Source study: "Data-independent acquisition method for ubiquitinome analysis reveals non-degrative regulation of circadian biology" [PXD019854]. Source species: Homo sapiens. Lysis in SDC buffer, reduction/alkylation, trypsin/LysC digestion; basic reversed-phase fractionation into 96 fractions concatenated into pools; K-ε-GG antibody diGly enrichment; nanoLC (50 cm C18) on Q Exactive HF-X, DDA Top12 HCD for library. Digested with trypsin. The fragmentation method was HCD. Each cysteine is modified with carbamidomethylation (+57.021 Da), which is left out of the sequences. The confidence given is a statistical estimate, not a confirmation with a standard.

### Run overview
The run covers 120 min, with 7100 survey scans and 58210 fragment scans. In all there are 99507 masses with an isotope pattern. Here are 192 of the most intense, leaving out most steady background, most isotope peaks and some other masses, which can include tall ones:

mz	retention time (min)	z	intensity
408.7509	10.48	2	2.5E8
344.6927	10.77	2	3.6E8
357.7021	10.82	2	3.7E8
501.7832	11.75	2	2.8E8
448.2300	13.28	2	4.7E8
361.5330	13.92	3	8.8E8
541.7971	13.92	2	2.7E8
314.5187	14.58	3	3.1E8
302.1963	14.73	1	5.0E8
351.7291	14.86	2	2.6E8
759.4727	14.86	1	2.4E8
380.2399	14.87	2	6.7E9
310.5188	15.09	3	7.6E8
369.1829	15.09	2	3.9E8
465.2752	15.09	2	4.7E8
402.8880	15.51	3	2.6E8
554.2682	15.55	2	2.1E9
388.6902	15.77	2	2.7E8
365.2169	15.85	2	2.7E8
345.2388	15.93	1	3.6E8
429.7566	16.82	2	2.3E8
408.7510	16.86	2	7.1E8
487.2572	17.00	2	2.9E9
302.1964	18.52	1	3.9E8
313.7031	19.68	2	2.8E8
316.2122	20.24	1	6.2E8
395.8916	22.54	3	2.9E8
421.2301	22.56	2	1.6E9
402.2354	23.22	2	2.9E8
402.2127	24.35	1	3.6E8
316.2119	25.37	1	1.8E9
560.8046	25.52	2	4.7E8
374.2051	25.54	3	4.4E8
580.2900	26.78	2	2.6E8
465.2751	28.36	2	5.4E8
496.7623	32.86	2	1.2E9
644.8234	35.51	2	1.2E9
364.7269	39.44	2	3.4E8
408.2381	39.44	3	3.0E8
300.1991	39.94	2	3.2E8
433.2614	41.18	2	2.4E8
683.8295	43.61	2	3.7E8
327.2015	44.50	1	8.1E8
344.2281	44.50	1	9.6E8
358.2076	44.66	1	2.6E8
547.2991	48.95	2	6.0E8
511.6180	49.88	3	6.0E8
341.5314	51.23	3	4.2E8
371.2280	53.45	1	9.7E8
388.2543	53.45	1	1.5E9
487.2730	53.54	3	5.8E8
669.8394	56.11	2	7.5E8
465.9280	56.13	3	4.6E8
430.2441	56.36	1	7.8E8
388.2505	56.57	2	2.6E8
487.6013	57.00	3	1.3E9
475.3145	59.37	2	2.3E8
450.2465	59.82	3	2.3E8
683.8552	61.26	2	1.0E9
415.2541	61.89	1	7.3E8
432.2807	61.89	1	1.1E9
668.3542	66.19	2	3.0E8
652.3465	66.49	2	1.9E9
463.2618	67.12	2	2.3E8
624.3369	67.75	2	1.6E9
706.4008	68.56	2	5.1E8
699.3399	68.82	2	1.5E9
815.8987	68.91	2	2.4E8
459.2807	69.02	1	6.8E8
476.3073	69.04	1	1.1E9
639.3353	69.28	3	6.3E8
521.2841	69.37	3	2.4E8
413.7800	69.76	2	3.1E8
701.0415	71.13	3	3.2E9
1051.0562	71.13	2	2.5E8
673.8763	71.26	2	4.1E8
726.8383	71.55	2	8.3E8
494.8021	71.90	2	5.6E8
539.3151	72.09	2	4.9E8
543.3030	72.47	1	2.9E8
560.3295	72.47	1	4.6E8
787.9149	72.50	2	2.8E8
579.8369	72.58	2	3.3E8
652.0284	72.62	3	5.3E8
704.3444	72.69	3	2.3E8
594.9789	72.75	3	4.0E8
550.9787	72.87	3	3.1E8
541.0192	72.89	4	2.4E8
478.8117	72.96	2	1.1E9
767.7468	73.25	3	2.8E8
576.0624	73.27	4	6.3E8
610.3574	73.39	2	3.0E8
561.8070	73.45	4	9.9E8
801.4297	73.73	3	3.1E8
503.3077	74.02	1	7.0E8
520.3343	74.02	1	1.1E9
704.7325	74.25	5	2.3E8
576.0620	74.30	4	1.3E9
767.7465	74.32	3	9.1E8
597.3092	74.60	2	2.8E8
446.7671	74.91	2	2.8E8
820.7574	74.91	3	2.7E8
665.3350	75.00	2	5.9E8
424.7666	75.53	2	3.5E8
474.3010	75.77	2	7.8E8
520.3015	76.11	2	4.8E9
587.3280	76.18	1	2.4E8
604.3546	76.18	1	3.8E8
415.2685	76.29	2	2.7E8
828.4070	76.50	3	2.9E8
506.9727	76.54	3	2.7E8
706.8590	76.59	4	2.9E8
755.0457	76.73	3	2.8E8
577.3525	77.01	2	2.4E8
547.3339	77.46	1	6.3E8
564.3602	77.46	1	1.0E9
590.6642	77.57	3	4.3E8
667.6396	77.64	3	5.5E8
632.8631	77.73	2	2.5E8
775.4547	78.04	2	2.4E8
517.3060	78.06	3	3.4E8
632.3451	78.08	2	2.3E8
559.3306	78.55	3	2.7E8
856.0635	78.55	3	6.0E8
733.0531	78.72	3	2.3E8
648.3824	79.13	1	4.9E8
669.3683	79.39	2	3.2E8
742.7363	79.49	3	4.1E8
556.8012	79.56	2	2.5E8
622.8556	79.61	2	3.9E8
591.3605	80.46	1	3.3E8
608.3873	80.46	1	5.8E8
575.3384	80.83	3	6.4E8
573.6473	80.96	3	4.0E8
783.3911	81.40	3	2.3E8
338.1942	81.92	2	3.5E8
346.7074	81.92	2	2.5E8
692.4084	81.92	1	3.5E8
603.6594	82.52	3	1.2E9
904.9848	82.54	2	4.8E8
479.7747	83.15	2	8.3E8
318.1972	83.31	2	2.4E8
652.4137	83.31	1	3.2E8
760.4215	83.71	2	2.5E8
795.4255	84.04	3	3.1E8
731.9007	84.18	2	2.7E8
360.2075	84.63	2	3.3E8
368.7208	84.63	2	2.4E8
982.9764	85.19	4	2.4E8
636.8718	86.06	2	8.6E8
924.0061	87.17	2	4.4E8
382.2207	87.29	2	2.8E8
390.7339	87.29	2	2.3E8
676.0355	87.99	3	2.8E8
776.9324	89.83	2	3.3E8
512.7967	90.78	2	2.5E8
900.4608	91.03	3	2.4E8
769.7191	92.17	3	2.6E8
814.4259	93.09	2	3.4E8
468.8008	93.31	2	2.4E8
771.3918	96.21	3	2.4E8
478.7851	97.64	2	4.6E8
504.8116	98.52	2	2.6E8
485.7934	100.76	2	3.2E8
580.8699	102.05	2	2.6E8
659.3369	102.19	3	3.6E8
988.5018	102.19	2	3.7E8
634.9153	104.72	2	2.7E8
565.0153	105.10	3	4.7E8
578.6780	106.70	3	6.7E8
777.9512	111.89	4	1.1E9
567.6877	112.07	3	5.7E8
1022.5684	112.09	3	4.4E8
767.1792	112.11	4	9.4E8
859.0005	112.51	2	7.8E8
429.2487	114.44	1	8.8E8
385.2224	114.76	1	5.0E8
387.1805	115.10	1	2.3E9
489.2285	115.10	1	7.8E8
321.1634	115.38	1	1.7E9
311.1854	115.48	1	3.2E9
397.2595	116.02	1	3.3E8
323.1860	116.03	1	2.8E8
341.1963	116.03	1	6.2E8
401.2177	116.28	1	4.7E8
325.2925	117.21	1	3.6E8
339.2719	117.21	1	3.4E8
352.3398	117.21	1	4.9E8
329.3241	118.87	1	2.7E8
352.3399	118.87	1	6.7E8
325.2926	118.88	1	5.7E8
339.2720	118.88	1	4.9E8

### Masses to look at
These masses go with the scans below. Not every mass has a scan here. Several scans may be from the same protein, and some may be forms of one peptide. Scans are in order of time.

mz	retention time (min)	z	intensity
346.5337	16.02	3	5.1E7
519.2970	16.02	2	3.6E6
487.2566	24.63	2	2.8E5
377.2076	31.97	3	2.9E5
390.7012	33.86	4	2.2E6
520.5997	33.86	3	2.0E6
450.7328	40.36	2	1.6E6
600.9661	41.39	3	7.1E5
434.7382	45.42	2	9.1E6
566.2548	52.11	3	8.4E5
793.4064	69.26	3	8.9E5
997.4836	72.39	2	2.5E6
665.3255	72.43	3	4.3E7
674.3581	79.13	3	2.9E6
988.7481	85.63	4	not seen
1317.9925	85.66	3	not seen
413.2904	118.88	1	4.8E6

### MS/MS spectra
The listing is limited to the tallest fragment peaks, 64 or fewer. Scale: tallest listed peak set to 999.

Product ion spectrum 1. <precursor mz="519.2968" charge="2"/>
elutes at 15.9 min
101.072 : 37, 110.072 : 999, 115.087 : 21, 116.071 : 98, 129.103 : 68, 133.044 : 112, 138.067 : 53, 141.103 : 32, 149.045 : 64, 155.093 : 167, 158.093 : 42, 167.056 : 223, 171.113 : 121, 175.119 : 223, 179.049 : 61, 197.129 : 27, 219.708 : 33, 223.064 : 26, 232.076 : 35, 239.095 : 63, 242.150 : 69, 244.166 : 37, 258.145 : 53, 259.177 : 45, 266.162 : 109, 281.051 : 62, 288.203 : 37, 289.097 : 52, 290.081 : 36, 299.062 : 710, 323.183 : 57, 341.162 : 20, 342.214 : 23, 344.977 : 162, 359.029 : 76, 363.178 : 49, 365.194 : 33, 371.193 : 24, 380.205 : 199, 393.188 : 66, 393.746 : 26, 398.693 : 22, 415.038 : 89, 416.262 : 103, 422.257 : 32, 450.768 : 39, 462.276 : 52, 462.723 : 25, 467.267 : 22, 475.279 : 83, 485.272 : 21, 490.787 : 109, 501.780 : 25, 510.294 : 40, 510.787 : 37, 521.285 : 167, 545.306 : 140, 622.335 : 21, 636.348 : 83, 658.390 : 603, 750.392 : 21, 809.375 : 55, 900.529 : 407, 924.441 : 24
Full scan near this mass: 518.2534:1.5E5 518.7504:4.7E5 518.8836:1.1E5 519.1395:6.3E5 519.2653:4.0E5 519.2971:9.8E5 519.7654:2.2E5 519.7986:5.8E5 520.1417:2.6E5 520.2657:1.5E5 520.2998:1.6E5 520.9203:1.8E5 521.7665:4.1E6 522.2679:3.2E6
Proposed sequence: HK(gg)LEQLR
Estimated confidence: very high
Close rivals: nothing close
Fragment assignments: 101.072 imm Q, 110.072 imm H, 158.093 y(1)-NH3, 175.119 y(1), 242.150 int(QL), 288.203 y(2), 363.178 b(2)-NH3, 371.193 int(LEQ), 380.205 b(2), 416.262 y(3), 450.768 y(6)^2, 475.279 b(3)-H2O, 485.272 int(K(gg)LE), 510.294 parent-H2O^2, 510.787 parent-NH3^2, 545.306 y(4), 622.335 b(4), 658.390 y(5), 750.392 b(5), 900.529 y(6)

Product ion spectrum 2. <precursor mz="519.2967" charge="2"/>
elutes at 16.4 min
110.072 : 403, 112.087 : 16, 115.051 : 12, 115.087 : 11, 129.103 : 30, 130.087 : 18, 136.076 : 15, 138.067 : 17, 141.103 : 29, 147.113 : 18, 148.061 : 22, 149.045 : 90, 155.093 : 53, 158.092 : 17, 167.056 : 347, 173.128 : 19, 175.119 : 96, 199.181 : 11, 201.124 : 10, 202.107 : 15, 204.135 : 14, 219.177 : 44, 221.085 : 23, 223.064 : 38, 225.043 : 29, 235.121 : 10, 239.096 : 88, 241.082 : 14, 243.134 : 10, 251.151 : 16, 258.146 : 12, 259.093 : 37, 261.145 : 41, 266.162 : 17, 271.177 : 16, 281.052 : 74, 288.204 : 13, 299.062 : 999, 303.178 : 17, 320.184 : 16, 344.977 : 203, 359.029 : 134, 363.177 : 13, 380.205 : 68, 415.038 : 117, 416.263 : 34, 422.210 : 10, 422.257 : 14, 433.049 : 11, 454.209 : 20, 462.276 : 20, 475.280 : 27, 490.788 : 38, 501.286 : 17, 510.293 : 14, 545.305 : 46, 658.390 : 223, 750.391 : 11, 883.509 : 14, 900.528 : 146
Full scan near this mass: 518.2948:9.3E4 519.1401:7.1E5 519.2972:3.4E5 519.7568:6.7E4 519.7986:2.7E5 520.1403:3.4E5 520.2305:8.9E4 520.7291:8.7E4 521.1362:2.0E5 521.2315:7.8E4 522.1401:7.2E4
Same precursor as scan 1. Shared peaks include scan 1's b(2), b(5), y(1), y(2), y(3), y(4), y(5) and y(6).
Proposed sequence: HK(gg)LEQLR
Estimated confidence: very high
Close rivals: nothing close
Fragment assignments: 110.072 imm H, 112.087 imm R-NH3, 158.092 y(1)-NH3, 175.119 y(1), 271.177 y(2)-NH3, 288.204 y(2), 363.177 b(2)-NH3, 380.205 b(2), 416.263 y(3), 475.280 b(3)-H2O, 510.293 parent-H2O^2, 545.305 y(4), 658.390 y(5), 750.391 b(5), 883.509 y(6)-NH3, 900.528 y(6)

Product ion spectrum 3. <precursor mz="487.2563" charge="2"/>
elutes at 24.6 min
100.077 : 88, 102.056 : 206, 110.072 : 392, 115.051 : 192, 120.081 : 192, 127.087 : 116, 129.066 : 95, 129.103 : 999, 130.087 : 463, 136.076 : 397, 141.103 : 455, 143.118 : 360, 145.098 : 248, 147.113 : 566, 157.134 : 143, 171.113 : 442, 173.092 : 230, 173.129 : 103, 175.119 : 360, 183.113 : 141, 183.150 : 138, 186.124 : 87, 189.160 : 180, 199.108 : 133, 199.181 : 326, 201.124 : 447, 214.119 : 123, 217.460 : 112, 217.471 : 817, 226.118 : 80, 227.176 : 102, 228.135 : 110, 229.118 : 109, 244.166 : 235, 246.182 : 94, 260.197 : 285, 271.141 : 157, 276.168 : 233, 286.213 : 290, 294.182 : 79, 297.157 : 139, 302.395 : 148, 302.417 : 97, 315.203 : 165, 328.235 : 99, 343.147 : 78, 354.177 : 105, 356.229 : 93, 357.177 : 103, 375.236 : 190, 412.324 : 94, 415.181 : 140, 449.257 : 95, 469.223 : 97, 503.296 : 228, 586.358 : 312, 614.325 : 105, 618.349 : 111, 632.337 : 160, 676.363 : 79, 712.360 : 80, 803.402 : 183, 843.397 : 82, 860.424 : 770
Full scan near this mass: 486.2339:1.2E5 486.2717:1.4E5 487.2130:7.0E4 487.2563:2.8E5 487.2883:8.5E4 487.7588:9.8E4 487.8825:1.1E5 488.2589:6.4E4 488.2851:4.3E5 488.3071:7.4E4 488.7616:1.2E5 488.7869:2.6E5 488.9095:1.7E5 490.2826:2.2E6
Proposed sequence: no confident match

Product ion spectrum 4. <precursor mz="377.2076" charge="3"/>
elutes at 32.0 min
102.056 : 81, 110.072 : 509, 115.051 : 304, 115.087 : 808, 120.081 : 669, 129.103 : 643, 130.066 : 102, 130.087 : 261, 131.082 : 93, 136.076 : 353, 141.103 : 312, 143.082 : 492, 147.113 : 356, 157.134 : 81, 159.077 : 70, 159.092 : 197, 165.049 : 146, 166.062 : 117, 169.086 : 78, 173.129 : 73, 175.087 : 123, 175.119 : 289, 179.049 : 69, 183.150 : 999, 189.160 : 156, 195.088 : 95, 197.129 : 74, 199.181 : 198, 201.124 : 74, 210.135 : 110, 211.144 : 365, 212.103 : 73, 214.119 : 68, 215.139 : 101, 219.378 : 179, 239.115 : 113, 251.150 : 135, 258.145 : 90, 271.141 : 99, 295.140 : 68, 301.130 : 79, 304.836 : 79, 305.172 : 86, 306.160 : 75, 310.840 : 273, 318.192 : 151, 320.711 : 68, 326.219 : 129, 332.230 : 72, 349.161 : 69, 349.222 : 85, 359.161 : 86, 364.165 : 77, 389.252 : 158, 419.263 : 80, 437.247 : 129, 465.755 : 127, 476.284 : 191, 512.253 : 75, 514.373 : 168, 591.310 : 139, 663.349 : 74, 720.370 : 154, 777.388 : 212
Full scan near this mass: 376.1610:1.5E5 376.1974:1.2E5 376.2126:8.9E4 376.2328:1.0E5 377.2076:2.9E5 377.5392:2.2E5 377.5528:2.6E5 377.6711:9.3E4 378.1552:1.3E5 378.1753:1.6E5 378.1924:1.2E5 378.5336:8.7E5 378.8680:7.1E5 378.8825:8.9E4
Proposed sequence: AAPLWDSK(gg)K
Estimated confidence: high
Close rivals: nothing close
Fragment assignments: 115.087 a(2), 129.103 y(1)-H2O, 130.087 y(1)-NH3, 143.082 b(2), 147.113 y(1), 159.092 imm W, 389.252 y(2), 476.284 y(3), 512.253 int(PLWD), 591.310 y(4), 777.388 y(5)

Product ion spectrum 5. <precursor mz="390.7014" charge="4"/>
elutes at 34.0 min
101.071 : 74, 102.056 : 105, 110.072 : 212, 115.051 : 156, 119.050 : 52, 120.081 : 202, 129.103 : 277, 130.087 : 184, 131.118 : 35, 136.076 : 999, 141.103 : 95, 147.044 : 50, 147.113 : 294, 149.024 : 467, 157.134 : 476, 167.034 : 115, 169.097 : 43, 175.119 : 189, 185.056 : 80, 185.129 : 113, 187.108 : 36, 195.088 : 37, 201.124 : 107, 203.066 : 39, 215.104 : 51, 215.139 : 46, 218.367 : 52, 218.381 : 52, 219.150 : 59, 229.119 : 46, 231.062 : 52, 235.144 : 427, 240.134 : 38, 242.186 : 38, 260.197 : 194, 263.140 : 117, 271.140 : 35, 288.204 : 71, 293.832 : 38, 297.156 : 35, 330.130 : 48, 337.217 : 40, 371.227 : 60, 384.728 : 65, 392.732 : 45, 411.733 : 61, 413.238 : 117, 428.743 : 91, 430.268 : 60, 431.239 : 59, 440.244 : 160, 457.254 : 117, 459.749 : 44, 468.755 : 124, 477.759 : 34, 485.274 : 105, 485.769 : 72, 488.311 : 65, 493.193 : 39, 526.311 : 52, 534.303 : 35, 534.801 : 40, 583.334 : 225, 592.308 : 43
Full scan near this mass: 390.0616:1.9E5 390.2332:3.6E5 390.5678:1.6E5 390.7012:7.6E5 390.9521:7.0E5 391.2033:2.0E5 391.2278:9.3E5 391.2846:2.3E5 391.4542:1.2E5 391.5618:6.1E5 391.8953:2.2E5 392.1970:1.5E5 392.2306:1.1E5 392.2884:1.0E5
Proposed sequence: YVDDIEK(gg)GHTLR
Estimated confidence: very high
Close rivals: nothing close
Fragment assignments: 102.056 imm E, 110.072 imm H, 136.076 imm Y, 175.119 y(1), 235.144 a(2), 263.140 b(2), 288.204 y(2), 330.130 int(VDD), 413.238 y(6)^2, 468.755 y(7)-H2O^2, 477.759 y(7)^2, 485.274 int(IEK(gg)), 493.193 b(4), 526.311 y(4), 534.303 y(8)^2, 534.801 y(8)^2+i, 583.334 y(5)

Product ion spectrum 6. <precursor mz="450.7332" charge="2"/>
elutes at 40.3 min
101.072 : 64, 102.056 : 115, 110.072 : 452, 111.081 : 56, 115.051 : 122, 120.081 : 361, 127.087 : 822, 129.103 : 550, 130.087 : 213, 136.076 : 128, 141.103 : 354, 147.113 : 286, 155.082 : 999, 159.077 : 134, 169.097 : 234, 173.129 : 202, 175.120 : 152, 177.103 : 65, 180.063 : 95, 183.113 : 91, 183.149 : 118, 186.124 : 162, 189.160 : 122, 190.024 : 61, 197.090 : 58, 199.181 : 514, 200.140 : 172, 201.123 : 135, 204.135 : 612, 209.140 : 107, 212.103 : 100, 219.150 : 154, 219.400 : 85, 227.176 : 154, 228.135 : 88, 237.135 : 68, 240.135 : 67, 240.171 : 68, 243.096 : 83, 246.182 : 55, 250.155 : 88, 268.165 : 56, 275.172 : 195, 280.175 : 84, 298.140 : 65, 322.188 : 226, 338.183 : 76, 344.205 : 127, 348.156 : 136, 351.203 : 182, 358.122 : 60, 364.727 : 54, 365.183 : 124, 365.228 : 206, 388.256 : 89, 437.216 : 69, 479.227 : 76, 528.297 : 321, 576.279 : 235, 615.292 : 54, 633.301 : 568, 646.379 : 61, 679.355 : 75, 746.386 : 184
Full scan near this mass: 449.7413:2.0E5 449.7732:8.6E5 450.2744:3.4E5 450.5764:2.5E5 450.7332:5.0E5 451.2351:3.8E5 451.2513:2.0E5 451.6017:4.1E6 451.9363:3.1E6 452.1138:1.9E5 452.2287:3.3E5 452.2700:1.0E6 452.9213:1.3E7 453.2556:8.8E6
Proposed sequence: GPLGPNW(diox)K
Estimated confidence: high
Close rivals: nothing close
Fragment assignments: 127.087 a(2), 129.103 y(1)-H2O, 130.087 y(1)-NH3, 147.113 y(1), 155.082 b(2), 240.171 a(3), 250.155 b(3)-H2O, 268.165 b(3), 348.156 y(2)-NH3, 365.183 y(2), 479.227 y(3), 576.279 y(4), 633.301 y(5), 746.386 y(6)

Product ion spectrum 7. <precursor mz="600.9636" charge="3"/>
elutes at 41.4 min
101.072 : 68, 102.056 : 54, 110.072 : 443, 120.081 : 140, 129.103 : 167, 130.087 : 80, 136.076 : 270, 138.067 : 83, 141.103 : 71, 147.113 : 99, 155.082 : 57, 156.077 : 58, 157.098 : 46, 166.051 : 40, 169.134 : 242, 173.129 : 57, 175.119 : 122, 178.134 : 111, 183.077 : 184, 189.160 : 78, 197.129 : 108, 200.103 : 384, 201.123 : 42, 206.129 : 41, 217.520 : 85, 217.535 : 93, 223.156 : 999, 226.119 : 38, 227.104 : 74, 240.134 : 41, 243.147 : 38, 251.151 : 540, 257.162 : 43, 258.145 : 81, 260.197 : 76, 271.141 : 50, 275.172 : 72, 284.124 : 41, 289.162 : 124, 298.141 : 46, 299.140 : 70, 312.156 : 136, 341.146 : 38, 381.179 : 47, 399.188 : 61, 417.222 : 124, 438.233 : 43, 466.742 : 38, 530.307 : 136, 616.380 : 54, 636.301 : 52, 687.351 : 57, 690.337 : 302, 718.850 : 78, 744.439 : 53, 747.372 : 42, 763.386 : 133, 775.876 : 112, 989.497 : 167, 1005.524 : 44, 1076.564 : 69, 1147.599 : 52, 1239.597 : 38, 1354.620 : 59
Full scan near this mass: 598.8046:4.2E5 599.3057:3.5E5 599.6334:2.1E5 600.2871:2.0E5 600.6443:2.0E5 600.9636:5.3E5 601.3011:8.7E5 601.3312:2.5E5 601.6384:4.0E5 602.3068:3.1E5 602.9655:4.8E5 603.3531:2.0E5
Proposed sequence: HIPVDSYGK(gg)CLQNR
Estimated confidence: very high
Close rivals: nothing close
Fragment assignments: 101.072 imm Q, 110.072 imm H, 136.076 imm Y, 169.134 int(PV-CO), 175.119 y(1), 197.129 int(PV), 223.156 a(2), 251.151 b(2), 289.162 y(2), 312.156 int(PVD), 399.188 int(PVDS), 417.222 y(3), 466.742 y(6)^2, 530.307 y(4), 636.301 b(10)^2, 690.337 y(5), 775.876 y(12)^2, 989.497 y(7), 1239.597 y(9), 1354.620 y(10)

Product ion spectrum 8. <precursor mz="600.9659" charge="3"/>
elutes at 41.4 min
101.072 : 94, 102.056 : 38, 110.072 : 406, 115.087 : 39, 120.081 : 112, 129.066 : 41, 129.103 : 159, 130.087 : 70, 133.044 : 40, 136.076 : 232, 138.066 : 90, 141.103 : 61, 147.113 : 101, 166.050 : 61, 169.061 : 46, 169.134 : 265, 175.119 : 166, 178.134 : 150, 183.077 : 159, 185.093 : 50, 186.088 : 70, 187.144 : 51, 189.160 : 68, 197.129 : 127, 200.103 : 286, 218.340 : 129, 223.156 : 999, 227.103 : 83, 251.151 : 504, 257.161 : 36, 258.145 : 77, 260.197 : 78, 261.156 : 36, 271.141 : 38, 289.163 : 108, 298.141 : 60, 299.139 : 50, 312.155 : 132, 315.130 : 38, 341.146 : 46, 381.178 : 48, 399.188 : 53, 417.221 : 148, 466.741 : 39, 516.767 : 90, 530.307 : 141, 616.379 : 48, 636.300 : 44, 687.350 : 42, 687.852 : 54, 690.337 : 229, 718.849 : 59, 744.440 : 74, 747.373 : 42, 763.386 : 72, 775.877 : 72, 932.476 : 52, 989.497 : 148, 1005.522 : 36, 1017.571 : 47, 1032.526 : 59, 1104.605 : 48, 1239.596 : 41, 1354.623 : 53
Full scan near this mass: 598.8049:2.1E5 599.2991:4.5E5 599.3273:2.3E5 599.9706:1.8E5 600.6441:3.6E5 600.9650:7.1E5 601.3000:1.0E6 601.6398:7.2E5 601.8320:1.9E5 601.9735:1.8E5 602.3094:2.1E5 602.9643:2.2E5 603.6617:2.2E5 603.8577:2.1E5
The same precursor as scan 7 and at about the same time. Shared peaks include scan 7's y(3), y(4), y(5), y(6)^2, y(7), y(9), y(10) and y(12)^2.
Proposed sequence: HIPVDSYGK(gg)CLQNR
Estimated confidence: very high
Close rivals: nothing close
Fragment assignments: 101.072 imm Q, 110.072 imm H, 133.044 imm C(cam), 136.076 imm Y, 169.134 int(PV-CO), 175.119 y(1), 197.129 int(PV), 223.156 a(2), 251.151 b(2), 289.163 y(2), 312.155 int(PVD), 399.188 int(PVDS), 417.221 y(3), 466.741 y(6)^2, 530.307 y(4), 636.300 b(10)^2, 690.337 y(5), 775.877 y(12)^2, 932.476 y(6), 989.497 y(7), 1239.596 y(9), 1354.623 y(10)

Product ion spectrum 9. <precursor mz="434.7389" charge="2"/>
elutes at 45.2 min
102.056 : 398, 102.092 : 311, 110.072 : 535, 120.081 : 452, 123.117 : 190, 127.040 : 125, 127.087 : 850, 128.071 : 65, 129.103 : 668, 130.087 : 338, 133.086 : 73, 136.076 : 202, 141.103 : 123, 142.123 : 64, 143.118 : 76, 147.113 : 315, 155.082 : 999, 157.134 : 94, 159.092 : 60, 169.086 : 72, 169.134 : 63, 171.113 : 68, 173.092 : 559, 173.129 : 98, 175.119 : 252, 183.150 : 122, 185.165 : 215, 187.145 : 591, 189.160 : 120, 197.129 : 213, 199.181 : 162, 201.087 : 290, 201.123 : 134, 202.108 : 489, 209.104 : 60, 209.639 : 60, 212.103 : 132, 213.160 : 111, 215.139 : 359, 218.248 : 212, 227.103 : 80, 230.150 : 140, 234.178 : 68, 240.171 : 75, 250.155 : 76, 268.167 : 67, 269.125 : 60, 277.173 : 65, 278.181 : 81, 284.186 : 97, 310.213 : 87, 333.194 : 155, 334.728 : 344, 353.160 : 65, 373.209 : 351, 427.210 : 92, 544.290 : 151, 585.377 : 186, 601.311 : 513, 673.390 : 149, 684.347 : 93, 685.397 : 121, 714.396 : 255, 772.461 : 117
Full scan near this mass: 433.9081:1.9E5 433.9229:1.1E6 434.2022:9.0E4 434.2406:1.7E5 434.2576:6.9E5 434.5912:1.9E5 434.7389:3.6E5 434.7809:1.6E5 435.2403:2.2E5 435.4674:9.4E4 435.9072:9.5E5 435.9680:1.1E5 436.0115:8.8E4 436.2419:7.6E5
Relative to scan 6, this peptide measures about 31.99 Da lighter. Recurring here: scan 6's b(2), b(3) and y(1). Moved by the same mass: that scan's y(2) to 333.194, y(4) to 544.290, y(5) to 601.311, y(6) to 714.396.
Proposed sequence: GPLGPNWK
Estimated confidence: very high
Close rivals: nothing close
Fragment assignments: 127.087 a(2), 129.103 y(1)-H2O, 130.087 y(1)-NH3, 147.113 y(1), 155.082 b(2), 159.092 imm W, 240.171 a(3), 250.155 b(3)-H2O, 268.167 b(3), 269.125 int(GPN), 333.194 y(2), 544.290 y(4), 601.311 y(5), 714.396 y(6)

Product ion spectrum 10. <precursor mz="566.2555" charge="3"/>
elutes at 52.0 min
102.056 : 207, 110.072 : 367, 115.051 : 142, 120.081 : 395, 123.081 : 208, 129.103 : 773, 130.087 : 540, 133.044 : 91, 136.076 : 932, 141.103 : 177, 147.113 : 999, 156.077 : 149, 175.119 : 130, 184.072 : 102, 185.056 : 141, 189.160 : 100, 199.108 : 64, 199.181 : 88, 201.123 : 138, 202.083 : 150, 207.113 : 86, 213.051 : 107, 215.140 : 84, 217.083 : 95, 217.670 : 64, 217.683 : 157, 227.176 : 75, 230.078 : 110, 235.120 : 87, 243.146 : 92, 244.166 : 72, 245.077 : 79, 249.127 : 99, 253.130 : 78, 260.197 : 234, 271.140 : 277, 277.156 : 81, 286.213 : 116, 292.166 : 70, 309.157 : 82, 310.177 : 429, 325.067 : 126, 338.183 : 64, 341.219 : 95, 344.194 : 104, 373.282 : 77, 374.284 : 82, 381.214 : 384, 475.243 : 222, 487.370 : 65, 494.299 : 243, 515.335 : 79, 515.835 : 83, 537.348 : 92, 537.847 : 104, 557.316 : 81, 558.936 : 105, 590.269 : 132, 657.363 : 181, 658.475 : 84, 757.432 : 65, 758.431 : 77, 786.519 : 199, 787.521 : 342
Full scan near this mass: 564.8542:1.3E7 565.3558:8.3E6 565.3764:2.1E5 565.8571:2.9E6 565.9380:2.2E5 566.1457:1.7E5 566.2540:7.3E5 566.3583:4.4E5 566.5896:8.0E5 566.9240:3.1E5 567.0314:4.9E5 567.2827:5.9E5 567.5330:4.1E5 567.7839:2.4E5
Proposed sequence: NDEEYM(ox)K(gg)YLAYK
Estimated confidence: very high
Close rivals: nothing close
Fragment assignments: 102.056 imm E, 129.103 y(1)-H2O, 130.087 y(1)-NH3, 136.076 imm Y, 147.113 y(1), 202.083 a(2), 213.051 b(2)-NH3, 230.078 b(2), 292.166 y(2)-H2O, 310.177 y(2), 381.214 y(3), 494.299 y(4), 657.363 y(5)

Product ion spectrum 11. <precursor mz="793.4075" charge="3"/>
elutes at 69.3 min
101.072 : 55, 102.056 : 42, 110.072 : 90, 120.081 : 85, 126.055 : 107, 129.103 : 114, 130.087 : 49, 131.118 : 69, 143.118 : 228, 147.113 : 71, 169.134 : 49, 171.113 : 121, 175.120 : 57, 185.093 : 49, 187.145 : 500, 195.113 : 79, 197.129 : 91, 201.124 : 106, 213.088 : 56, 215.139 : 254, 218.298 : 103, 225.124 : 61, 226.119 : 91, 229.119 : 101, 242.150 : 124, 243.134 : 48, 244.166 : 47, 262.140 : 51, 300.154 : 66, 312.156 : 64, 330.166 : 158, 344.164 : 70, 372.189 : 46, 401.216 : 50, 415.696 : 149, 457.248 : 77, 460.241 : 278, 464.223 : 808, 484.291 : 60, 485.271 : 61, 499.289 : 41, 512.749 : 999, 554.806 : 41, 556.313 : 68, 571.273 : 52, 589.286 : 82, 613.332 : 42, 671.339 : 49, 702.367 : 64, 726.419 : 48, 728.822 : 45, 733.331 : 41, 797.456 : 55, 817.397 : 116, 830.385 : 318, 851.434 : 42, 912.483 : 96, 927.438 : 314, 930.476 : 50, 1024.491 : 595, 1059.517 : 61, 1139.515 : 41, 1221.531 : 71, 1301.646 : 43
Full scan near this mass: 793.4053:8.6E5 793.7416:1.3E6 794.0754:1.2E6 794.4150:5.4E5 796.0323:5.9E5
Proposed sequence: IQK(gg)ELADITLDPPPNCSAGPK
Estimated confidence: very high
Close rivals: nothing close
Fragment assignments: 101.072 imm Q, 102.056 imm E, 129.103 y(1)-H2O, 130.087 y(1)-NH3, 147.113 y(1), 185.093 int(DP-CO), 187.145 int(IT-CO), 195.113 int(PP), 197.129 int(IT-H2O), 201.124 int(DI-CO), 213.088 int(DP), 215.139 int(IT), 225.124 b(2)-NH3, 226.119 int(AGP), 229.119 int(DI), 242.150 b(2), 243.134 int(EL), 244.166 y(2), 300.154 int(LAD), 312.156 int(DIT-H2O), 330.166 int(DIT), 372.189 int(K(gg)E), 415.696 y(8)^2, 464.223 y(9)^2, 484.291 b(3), 485.271 int(K(gg)EL), 512.749 y(10)^2, 554.806 b(9)-H2O^2, 556.313 int(K(gg)ELA), 613.332 b(4), 726.419 b(5), 733.331 y(7), 797.456 b(6), 830.385 y(8), 912.483 b(7), 927.438 y(9), 1024.491 y(10), 1059.517 b(19)-NH3^2, 1139.515 y(11)

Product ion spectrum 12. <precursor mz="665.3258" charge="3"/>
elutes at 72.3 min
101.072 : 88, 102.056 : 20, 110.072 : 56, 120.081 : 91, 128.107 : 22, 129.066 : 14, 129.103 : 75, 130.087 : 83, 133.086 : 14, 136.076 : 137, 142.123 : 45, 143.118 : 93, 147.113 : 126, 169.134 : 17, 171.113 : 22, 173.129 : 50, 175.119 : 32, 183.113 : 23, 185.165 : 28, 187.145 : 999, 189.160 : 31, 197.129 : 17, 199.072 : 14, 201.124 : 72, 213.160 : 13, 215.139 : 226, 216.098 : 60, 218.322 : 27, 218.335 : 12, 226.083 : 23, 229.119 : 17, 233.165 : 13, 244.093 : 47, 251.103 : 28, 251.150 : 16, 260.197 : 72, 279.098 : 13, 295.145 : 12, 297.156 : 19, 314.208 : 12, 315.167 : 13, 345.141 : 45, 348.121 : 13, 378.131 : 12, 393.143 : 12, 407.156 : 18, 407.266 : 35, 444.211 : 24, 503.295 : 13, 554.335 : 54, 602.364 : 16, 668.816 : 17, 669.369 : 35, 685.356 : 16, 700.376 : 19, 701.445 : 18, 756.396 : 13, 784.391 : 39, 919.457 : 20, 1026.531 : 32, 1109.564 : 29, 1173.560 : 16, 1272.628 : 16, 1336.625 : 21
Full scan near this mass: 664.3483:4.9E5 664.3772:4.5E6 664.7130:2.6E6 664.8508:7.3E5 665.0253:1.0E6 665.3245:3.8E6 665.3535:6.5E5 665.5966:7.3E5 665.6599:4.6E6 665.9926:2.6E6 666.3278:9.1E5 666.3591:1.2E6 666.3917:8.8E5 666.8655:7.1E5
Proposed sequence: TIVTNEYM(ox)K(gg)DDFFIK
Estimated confidence: very high
Close rivals: nothing close
Fragment assignments: 102.056 imm E, 120.081 imm F, 129.103 y(1)-H2O, 130.087 y(1)-NH3, 136.076 imm Y, 147.113 y(1), 173.129 int(VT-CO), 183.113 int(VT-H2O), 185.165 int(IV-CO), 187.145 a(2), 197.129 b(2)-H2O, 201.124 int(VT), 213.160 int(IV), 215.139 b(2), 216.098 int(TN), 226.083 int(NE-H2O), 244.093 int(NE), 260.197 y(2), 295.145 int(FF), 297.156 int(VTN-H2O), 314.208 b(3), 315.167 int(VTN), 345.141 int(TNE), 378.131 int(DDF), 407.156 int(NEY), 407.266 y(3), 444.211 int(VTNE), 554.335 y(4), 668.816 y(9)^2, 784.391 y(6), 1026.531 y(7), 1109.564 y(8)-CH4SO, 1173.560 y(8), 1272.628 y(9)-CH4SO, 1336.625 y(9)

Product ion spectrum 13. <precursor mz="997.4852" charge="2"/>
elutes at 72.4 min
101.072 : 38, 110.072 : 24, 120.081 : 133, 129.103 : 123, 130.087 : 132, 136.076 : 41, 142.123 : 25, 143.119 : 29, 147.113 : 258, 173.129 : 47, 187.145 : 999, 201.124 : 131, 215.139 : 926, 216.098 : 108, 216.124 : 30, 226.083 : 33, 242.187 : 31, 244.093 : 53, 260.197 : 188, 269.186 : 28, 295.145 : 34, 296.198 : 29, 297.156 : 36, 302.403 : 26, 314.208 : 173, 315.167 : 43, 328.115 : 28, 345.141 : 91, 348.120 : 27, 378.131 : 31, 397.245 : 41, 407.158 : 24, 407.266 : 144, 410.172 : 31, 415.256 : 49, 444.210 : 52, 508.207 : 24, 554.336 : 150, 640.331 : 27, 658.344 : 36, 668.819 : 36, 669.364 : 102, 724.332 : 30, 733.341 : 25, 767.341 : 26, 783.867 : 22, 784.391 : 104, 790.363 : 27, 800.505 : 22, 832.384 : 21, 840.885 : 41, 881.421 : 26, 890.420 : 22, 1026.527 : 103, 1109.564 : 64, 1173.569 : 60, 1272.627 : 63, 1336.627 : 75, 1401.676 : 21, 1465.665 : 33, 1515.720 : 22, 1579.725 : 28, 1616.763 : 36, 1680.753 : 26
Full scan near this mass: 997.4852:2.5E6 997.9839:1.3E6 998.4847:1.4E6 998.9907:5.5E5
The same neutral mass as scan 12, in a different charge state and at about the same time. Recurring here: that scan's y(2), y(3), y(4), y(6), y(7), y(8), y(9) and y(9)^2.
Proposed sequence: TIVTNEYM(ox)K(gg)DDFFIK
Estimated confidence: very high
Close rivals: nothing close
Fragment assignments: 120.081 imm F, 129.103 y(1)-H2O, 130.087 y(1)-NH3, 136.076 imm Y, 147.113 y(1), 173.129 int(VT-CO), 187.145 a(2), 201.124 int(VT), 215.139 b(2), 216.098 int(TN), 226.083 int(NE-H2O), 242.187 y(2)-H2O, 244.093 int(NE), 260.197 y(2), 295.145 int(FF), 296.198 b(3)-H2O, 297.156 int(VTN-H2O), 314.208 b(3), 315.167 int(VTN), 345.141 int(TNE), 378.131 int(DDF), 397.245 b(4)-H2O, 407.158 int(NEY), 407.266 y(3), 410.172 int(DFF), 415.256 b(4), 444.210 int(VTNE), 508.207 int(TNEY), 554.336 y(4), 640.331 b(6)-H2O, 658.344 b(6), 668.819 y(9)^2, 669.364 y(5), 724.332 y(10)-H2O^2, 733.341 y(10)^2, 784.391 y(6), 790.363 y(11)^2, 840.885 y(12)^2, 881.421 y(13)-H2O^2, 890.420 y(13)^2, 1026.527 y(7), 1109.564 y(8)-CH4SO, 1173.569 y(8), 1272.627 y(9)-CH4SO, 1336.627 y(9), 1401.676 y(10)-CH4SO, 1465.665 y(10), 1515.720 y(11)-CH4SO, 1579.725 y(11), 1616.763 y(12)-CH4SO, 1680.753 y(12)

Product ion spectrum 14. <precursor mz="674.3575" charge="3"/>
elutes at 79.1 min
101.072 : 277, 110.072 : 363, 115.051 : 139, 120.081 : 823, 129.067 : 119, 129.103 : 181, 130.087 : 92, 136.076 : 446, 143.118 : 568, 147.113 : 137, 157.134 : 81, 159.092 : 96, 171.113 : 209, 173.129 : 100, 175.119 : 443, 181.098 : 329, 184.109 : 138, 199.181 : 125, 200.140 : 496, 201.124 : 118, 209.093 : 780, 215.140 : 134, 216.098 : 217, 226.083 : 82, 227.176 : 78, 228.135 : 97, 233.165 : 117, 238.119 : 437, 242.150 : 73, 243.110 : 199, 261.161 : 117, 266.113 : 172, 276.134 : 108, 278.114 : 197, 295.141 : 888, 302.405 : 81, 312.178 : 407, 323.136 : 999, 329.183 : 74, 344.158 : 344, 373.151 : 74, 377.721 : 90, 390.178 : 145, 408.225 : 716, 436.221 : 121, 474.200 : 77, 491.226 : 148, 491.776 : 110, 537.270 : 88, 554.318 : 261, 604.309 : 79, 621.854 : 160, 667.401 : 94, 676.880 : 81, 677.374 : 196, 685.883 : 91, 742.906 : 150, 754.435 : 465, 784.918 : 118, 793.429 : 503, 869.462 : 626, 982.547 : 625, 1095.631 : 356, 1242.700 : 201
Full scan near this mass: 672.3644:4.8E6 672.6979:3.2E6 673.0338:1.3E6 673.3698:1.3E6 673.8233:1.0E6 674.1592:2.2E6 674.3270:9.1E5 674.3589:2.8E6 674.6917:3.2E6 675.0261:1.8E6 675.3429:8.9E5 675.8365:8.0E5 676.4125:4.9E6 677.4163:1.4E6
Proposed sequence: (pyro)-QPGGITNQFLLDSLK(gg)HR
Estimated confidence: very high
Close rivals: nothing close
Fragment assignments: 101.072 imm Q, 110.072 imm H, 115.051 int(GG), 120.081 imm F, 143.118 int(GI-CO), 171.113 int(GI), 173.129 int(SL-CO), 175.119 y(1), 181.098 a(2), 199.181 int(LL-CO), 201.124 int(SL), 209.093 b(2), 215.140 int(IT), 216.098 int(TN), 227.176 int(LL), 228.135 int(GGI), 233.165 int(FL-CO), 238.119 a(3), 243.110 int(NQ), 261.161 int(FL), 266.113 b(3), 276.134 int(QF), 295.141 a(4), 312.178 y(2), 323.136 b(4), 329.183 int(ITN), 344.158 int(TNQ), 377.721 y(5)^2, 390.178 int(NQF), 408.225 a(5), 436.221 b(5), 491.226 int(TNQF), 491.776 y(7)^2, 537.270 b(6), 554.318 y(3), 621.854 y(9)^2, 667.401 y(4), 676.880 y(10)-H2O^2, 677.374 y(10)-NH3^2, 685.883 y(10)^2, 742.906 y(11)^2, 754.435 y(5), 784.918 y(12)-NH3^2, 793.429 y(12)^2, 869.462 y(6), 982.547 y(7), 1095.631 y(8), 1242.700 y(9)

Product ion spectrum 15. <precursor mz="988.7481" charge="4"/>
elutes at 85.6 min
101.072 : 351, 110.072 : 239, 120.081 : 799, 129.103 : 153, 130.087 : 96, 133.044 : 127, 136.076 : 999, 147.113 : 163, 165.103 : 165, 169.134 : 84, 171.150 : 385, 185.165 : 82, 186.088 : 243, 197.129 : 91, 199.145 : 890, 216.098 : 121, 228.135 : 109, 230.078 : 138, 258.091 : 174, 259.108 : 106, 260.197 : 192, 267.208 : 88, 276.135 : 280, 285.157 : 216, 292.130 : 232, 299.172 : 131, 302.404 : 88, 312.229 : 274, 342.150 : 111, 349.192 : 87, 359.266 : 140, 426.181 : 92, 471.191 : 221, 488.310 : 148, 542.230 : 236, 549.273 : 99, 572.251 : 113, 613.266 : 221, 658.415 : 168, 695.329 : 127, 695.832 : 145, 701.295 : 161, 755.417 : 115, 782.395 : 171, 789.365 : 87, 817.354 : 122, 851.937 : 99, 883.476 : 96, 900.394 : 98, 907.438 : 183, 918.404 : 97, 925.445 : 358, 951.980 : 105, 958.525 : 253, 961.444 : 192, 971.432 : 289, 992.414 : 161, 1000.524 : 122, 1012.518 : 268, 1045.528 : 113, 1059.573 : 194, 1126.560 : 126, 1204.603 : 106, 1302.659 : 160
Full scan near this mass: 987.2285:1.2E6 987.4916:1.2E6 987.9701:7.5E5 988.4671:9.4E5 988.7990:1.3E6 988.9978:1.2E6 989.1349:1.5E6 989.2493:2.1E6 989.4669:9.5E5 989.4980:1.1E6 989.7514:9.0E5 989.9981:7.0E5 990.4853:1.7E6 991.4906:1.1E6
Proposed sequence: VVLPCSVQEYQVGQLYSVAEASK(gg)NETGGGEGIEVLK
Estimated confidence: high
Close rivals: nothing close
Fragment assignments: 101.072 imm Q, 129.103 y(1)-H2O, 130.087 y(1)-NH3, 133.044 imm C(cam), 136.076 imm Y, 147.113 y(1), 171.150 a(2), 186.088 int(GQ), 199.145 b(2), 216.098 int(TGG), 228.135 int(VQ), 258.091 int(PC), 260.197 y(2), 285.157 int(QVG), 292.130 int(YQ), 299.172 int(GQL), 312.229 b(3), 359.266 y(3), 488.310 y(4), 572.251 int(PCSVQ), 658.415 y(6), 701.295 int(PCSVQE), 755.417 b(7), 851.937 y(16)^2, 883.476 b(8), 951.980 y(18)^2, 958.525 y(10), 1012.518 b(9), 1059.573 y(11), 1126.560 y(21)^2, 1302.659 y(13)

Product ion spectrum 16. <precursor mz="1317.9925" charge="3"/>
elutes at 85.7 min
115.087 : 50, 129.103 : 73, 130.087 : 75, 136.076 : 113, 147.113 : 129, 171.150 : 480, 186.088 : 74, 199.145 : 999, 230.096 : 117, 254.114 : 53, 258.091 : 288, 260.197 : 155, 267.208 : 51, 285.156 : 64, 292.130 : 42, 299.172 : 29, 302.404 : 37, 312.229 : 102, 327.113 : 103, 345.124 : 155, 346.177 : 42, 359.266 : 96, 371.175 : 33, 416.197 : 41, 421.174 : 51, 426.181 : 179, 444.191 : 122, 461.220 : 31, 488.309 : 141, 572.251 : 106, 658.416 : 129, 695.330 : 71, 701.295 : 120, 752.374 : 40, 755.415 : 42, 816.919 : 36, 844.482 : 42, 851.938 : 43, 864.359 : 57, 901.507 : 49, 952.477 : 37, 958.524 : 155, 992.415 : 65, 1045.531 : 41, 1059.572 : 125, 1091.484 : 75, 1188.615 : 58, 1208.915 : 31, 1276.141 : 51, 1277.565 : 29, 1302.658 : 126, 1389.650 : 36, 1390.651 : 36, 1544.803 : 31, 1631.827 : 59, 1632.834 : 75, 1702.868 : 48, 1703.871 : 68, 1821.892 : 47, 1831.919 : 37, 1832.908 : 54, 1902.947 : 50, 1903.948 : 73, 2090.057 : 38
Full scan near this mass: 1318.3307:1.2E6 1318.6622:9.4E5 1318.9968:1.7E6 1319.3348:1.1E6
The same neutral mass as scan 15, in a different charge state and at about the same time. The peaks in common include that scan's y(2), y(3), y(4), y(6), y(10), y(11), y(13) and y(16)^2.
Proposed sequence: VVLPCSVQEYQVGQLYSVAEASK(gg)NETGGGEGIEVLK
Estimated confidence: very high
Close rivals: nothing close
Fragment assignments: 129.103 y(1)-H2O, 130.087 y(1)-NH3, 136.076 imm Y, 147.113 y(1), 171.150 a(2), 186.088 int(GQ), 199.145 b(2), 230.096 int(PC-CO), 258.091 int(PC), 260.197 y(2), 285.156 int(QVG), 292.130 int(YQ), 299.172 int(GQL), 312.229 b(3), 327.113 int(PCS-H2O), 345.124 int(PCS), 359.266 y(3), 371.175 int(LPC), 421.174 int(QEY), 444.191 int(PCSV), 488.309 y(4), 572.251 int(PCSVQ), 658.416 y(6), 701.295 int(PCSVQE), 755.415 b(7), 844.482 y(8), 851.938 y(16)^2, 901.507 y(9), 958.524 y(10), 1059.572 y(11), 1188.615 y(12), 1302.658 y(13), 1544.803 y(14), 1631.827 y(15), 1632.834 y(15)+i, 1702.868 y(16), 1703.871 y(16)+i, 1831.919 y(17), 1832.908 y(17)+i, 1902.947 y(18), 1903.948 y(18)+i

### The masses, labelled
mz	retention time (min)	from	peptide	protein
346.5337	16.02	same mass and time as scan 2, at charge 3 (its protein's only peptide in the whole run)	HK(gg)LEQLR	MYC (rests on one peptide)
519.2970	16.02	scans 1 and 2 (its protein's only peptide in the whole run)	HK(gg)LEQLR	MYC (rests on one peptide)
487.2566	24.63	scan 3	unlabelled	-
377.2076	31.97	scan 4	AAPLWDSK(gg)K	PRKAG1 (or a close relative)
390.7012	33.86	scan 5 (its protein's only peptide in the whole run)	YVDDIEK(gg)GHTLR	KANK2 (rests on one peptide)
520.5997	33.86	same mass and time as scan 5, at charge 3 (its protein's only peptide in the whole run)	YVDDIEK(gg)GHTLR	KANK2 (rests on one peptide)
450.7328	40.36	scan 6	GPLGPNW(diox)K	PITPNB (or a close relative)
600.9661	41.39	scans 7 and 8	HIPVDSYGK(gg)CLQNR	FUT11
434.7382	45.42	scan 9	GPLGPNWK	PITPNB (or a close relative)
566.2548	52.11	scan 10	NDEEYM(ox)K(gg)YLAYK	FUT11
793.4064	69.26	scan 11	IQK(gg)ELADITLDPPPNCSAGPK	UBE2E1
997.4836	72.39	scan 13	TIVTNEYM(ox)K(gg)DDFFIK	PITPNB
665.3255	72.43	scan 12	TIVTNEYM(ox)K(gg)DDFFIK	PITPNB
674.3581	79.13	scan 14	(pyro)-QPGGITNQFLLDSLK(gg)HR	FUT11
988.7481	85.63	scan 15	VVLPCSVQEYQVGQLYSVAEASK(gg)NETGGGEGIEVLK	PITPNB
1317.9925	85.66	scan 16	VVLPCSVQEYQVGQLYSVAEASK(gg)NETGGGEGIEVLK	PITPNB
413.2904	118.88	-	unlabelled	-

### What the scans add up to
- Scans 6, 9, 12, 13, 15 and 16: 3 peptides of Phosphatidylinositol transfer protein beta isoform (PITPNB, P48739). These scans cover residues 9-44, 96-110 and 171-178 of its 271 residues. 1 of the peptides could also come from a close relative.
- Scans 7, 8, 10 and 14: 3 peptides of GDP-fucose protein O-fucosyltransferase 4 (FUT11, Q495W5). These scans cover residues 234-247 and 343-371 of its 492 residues.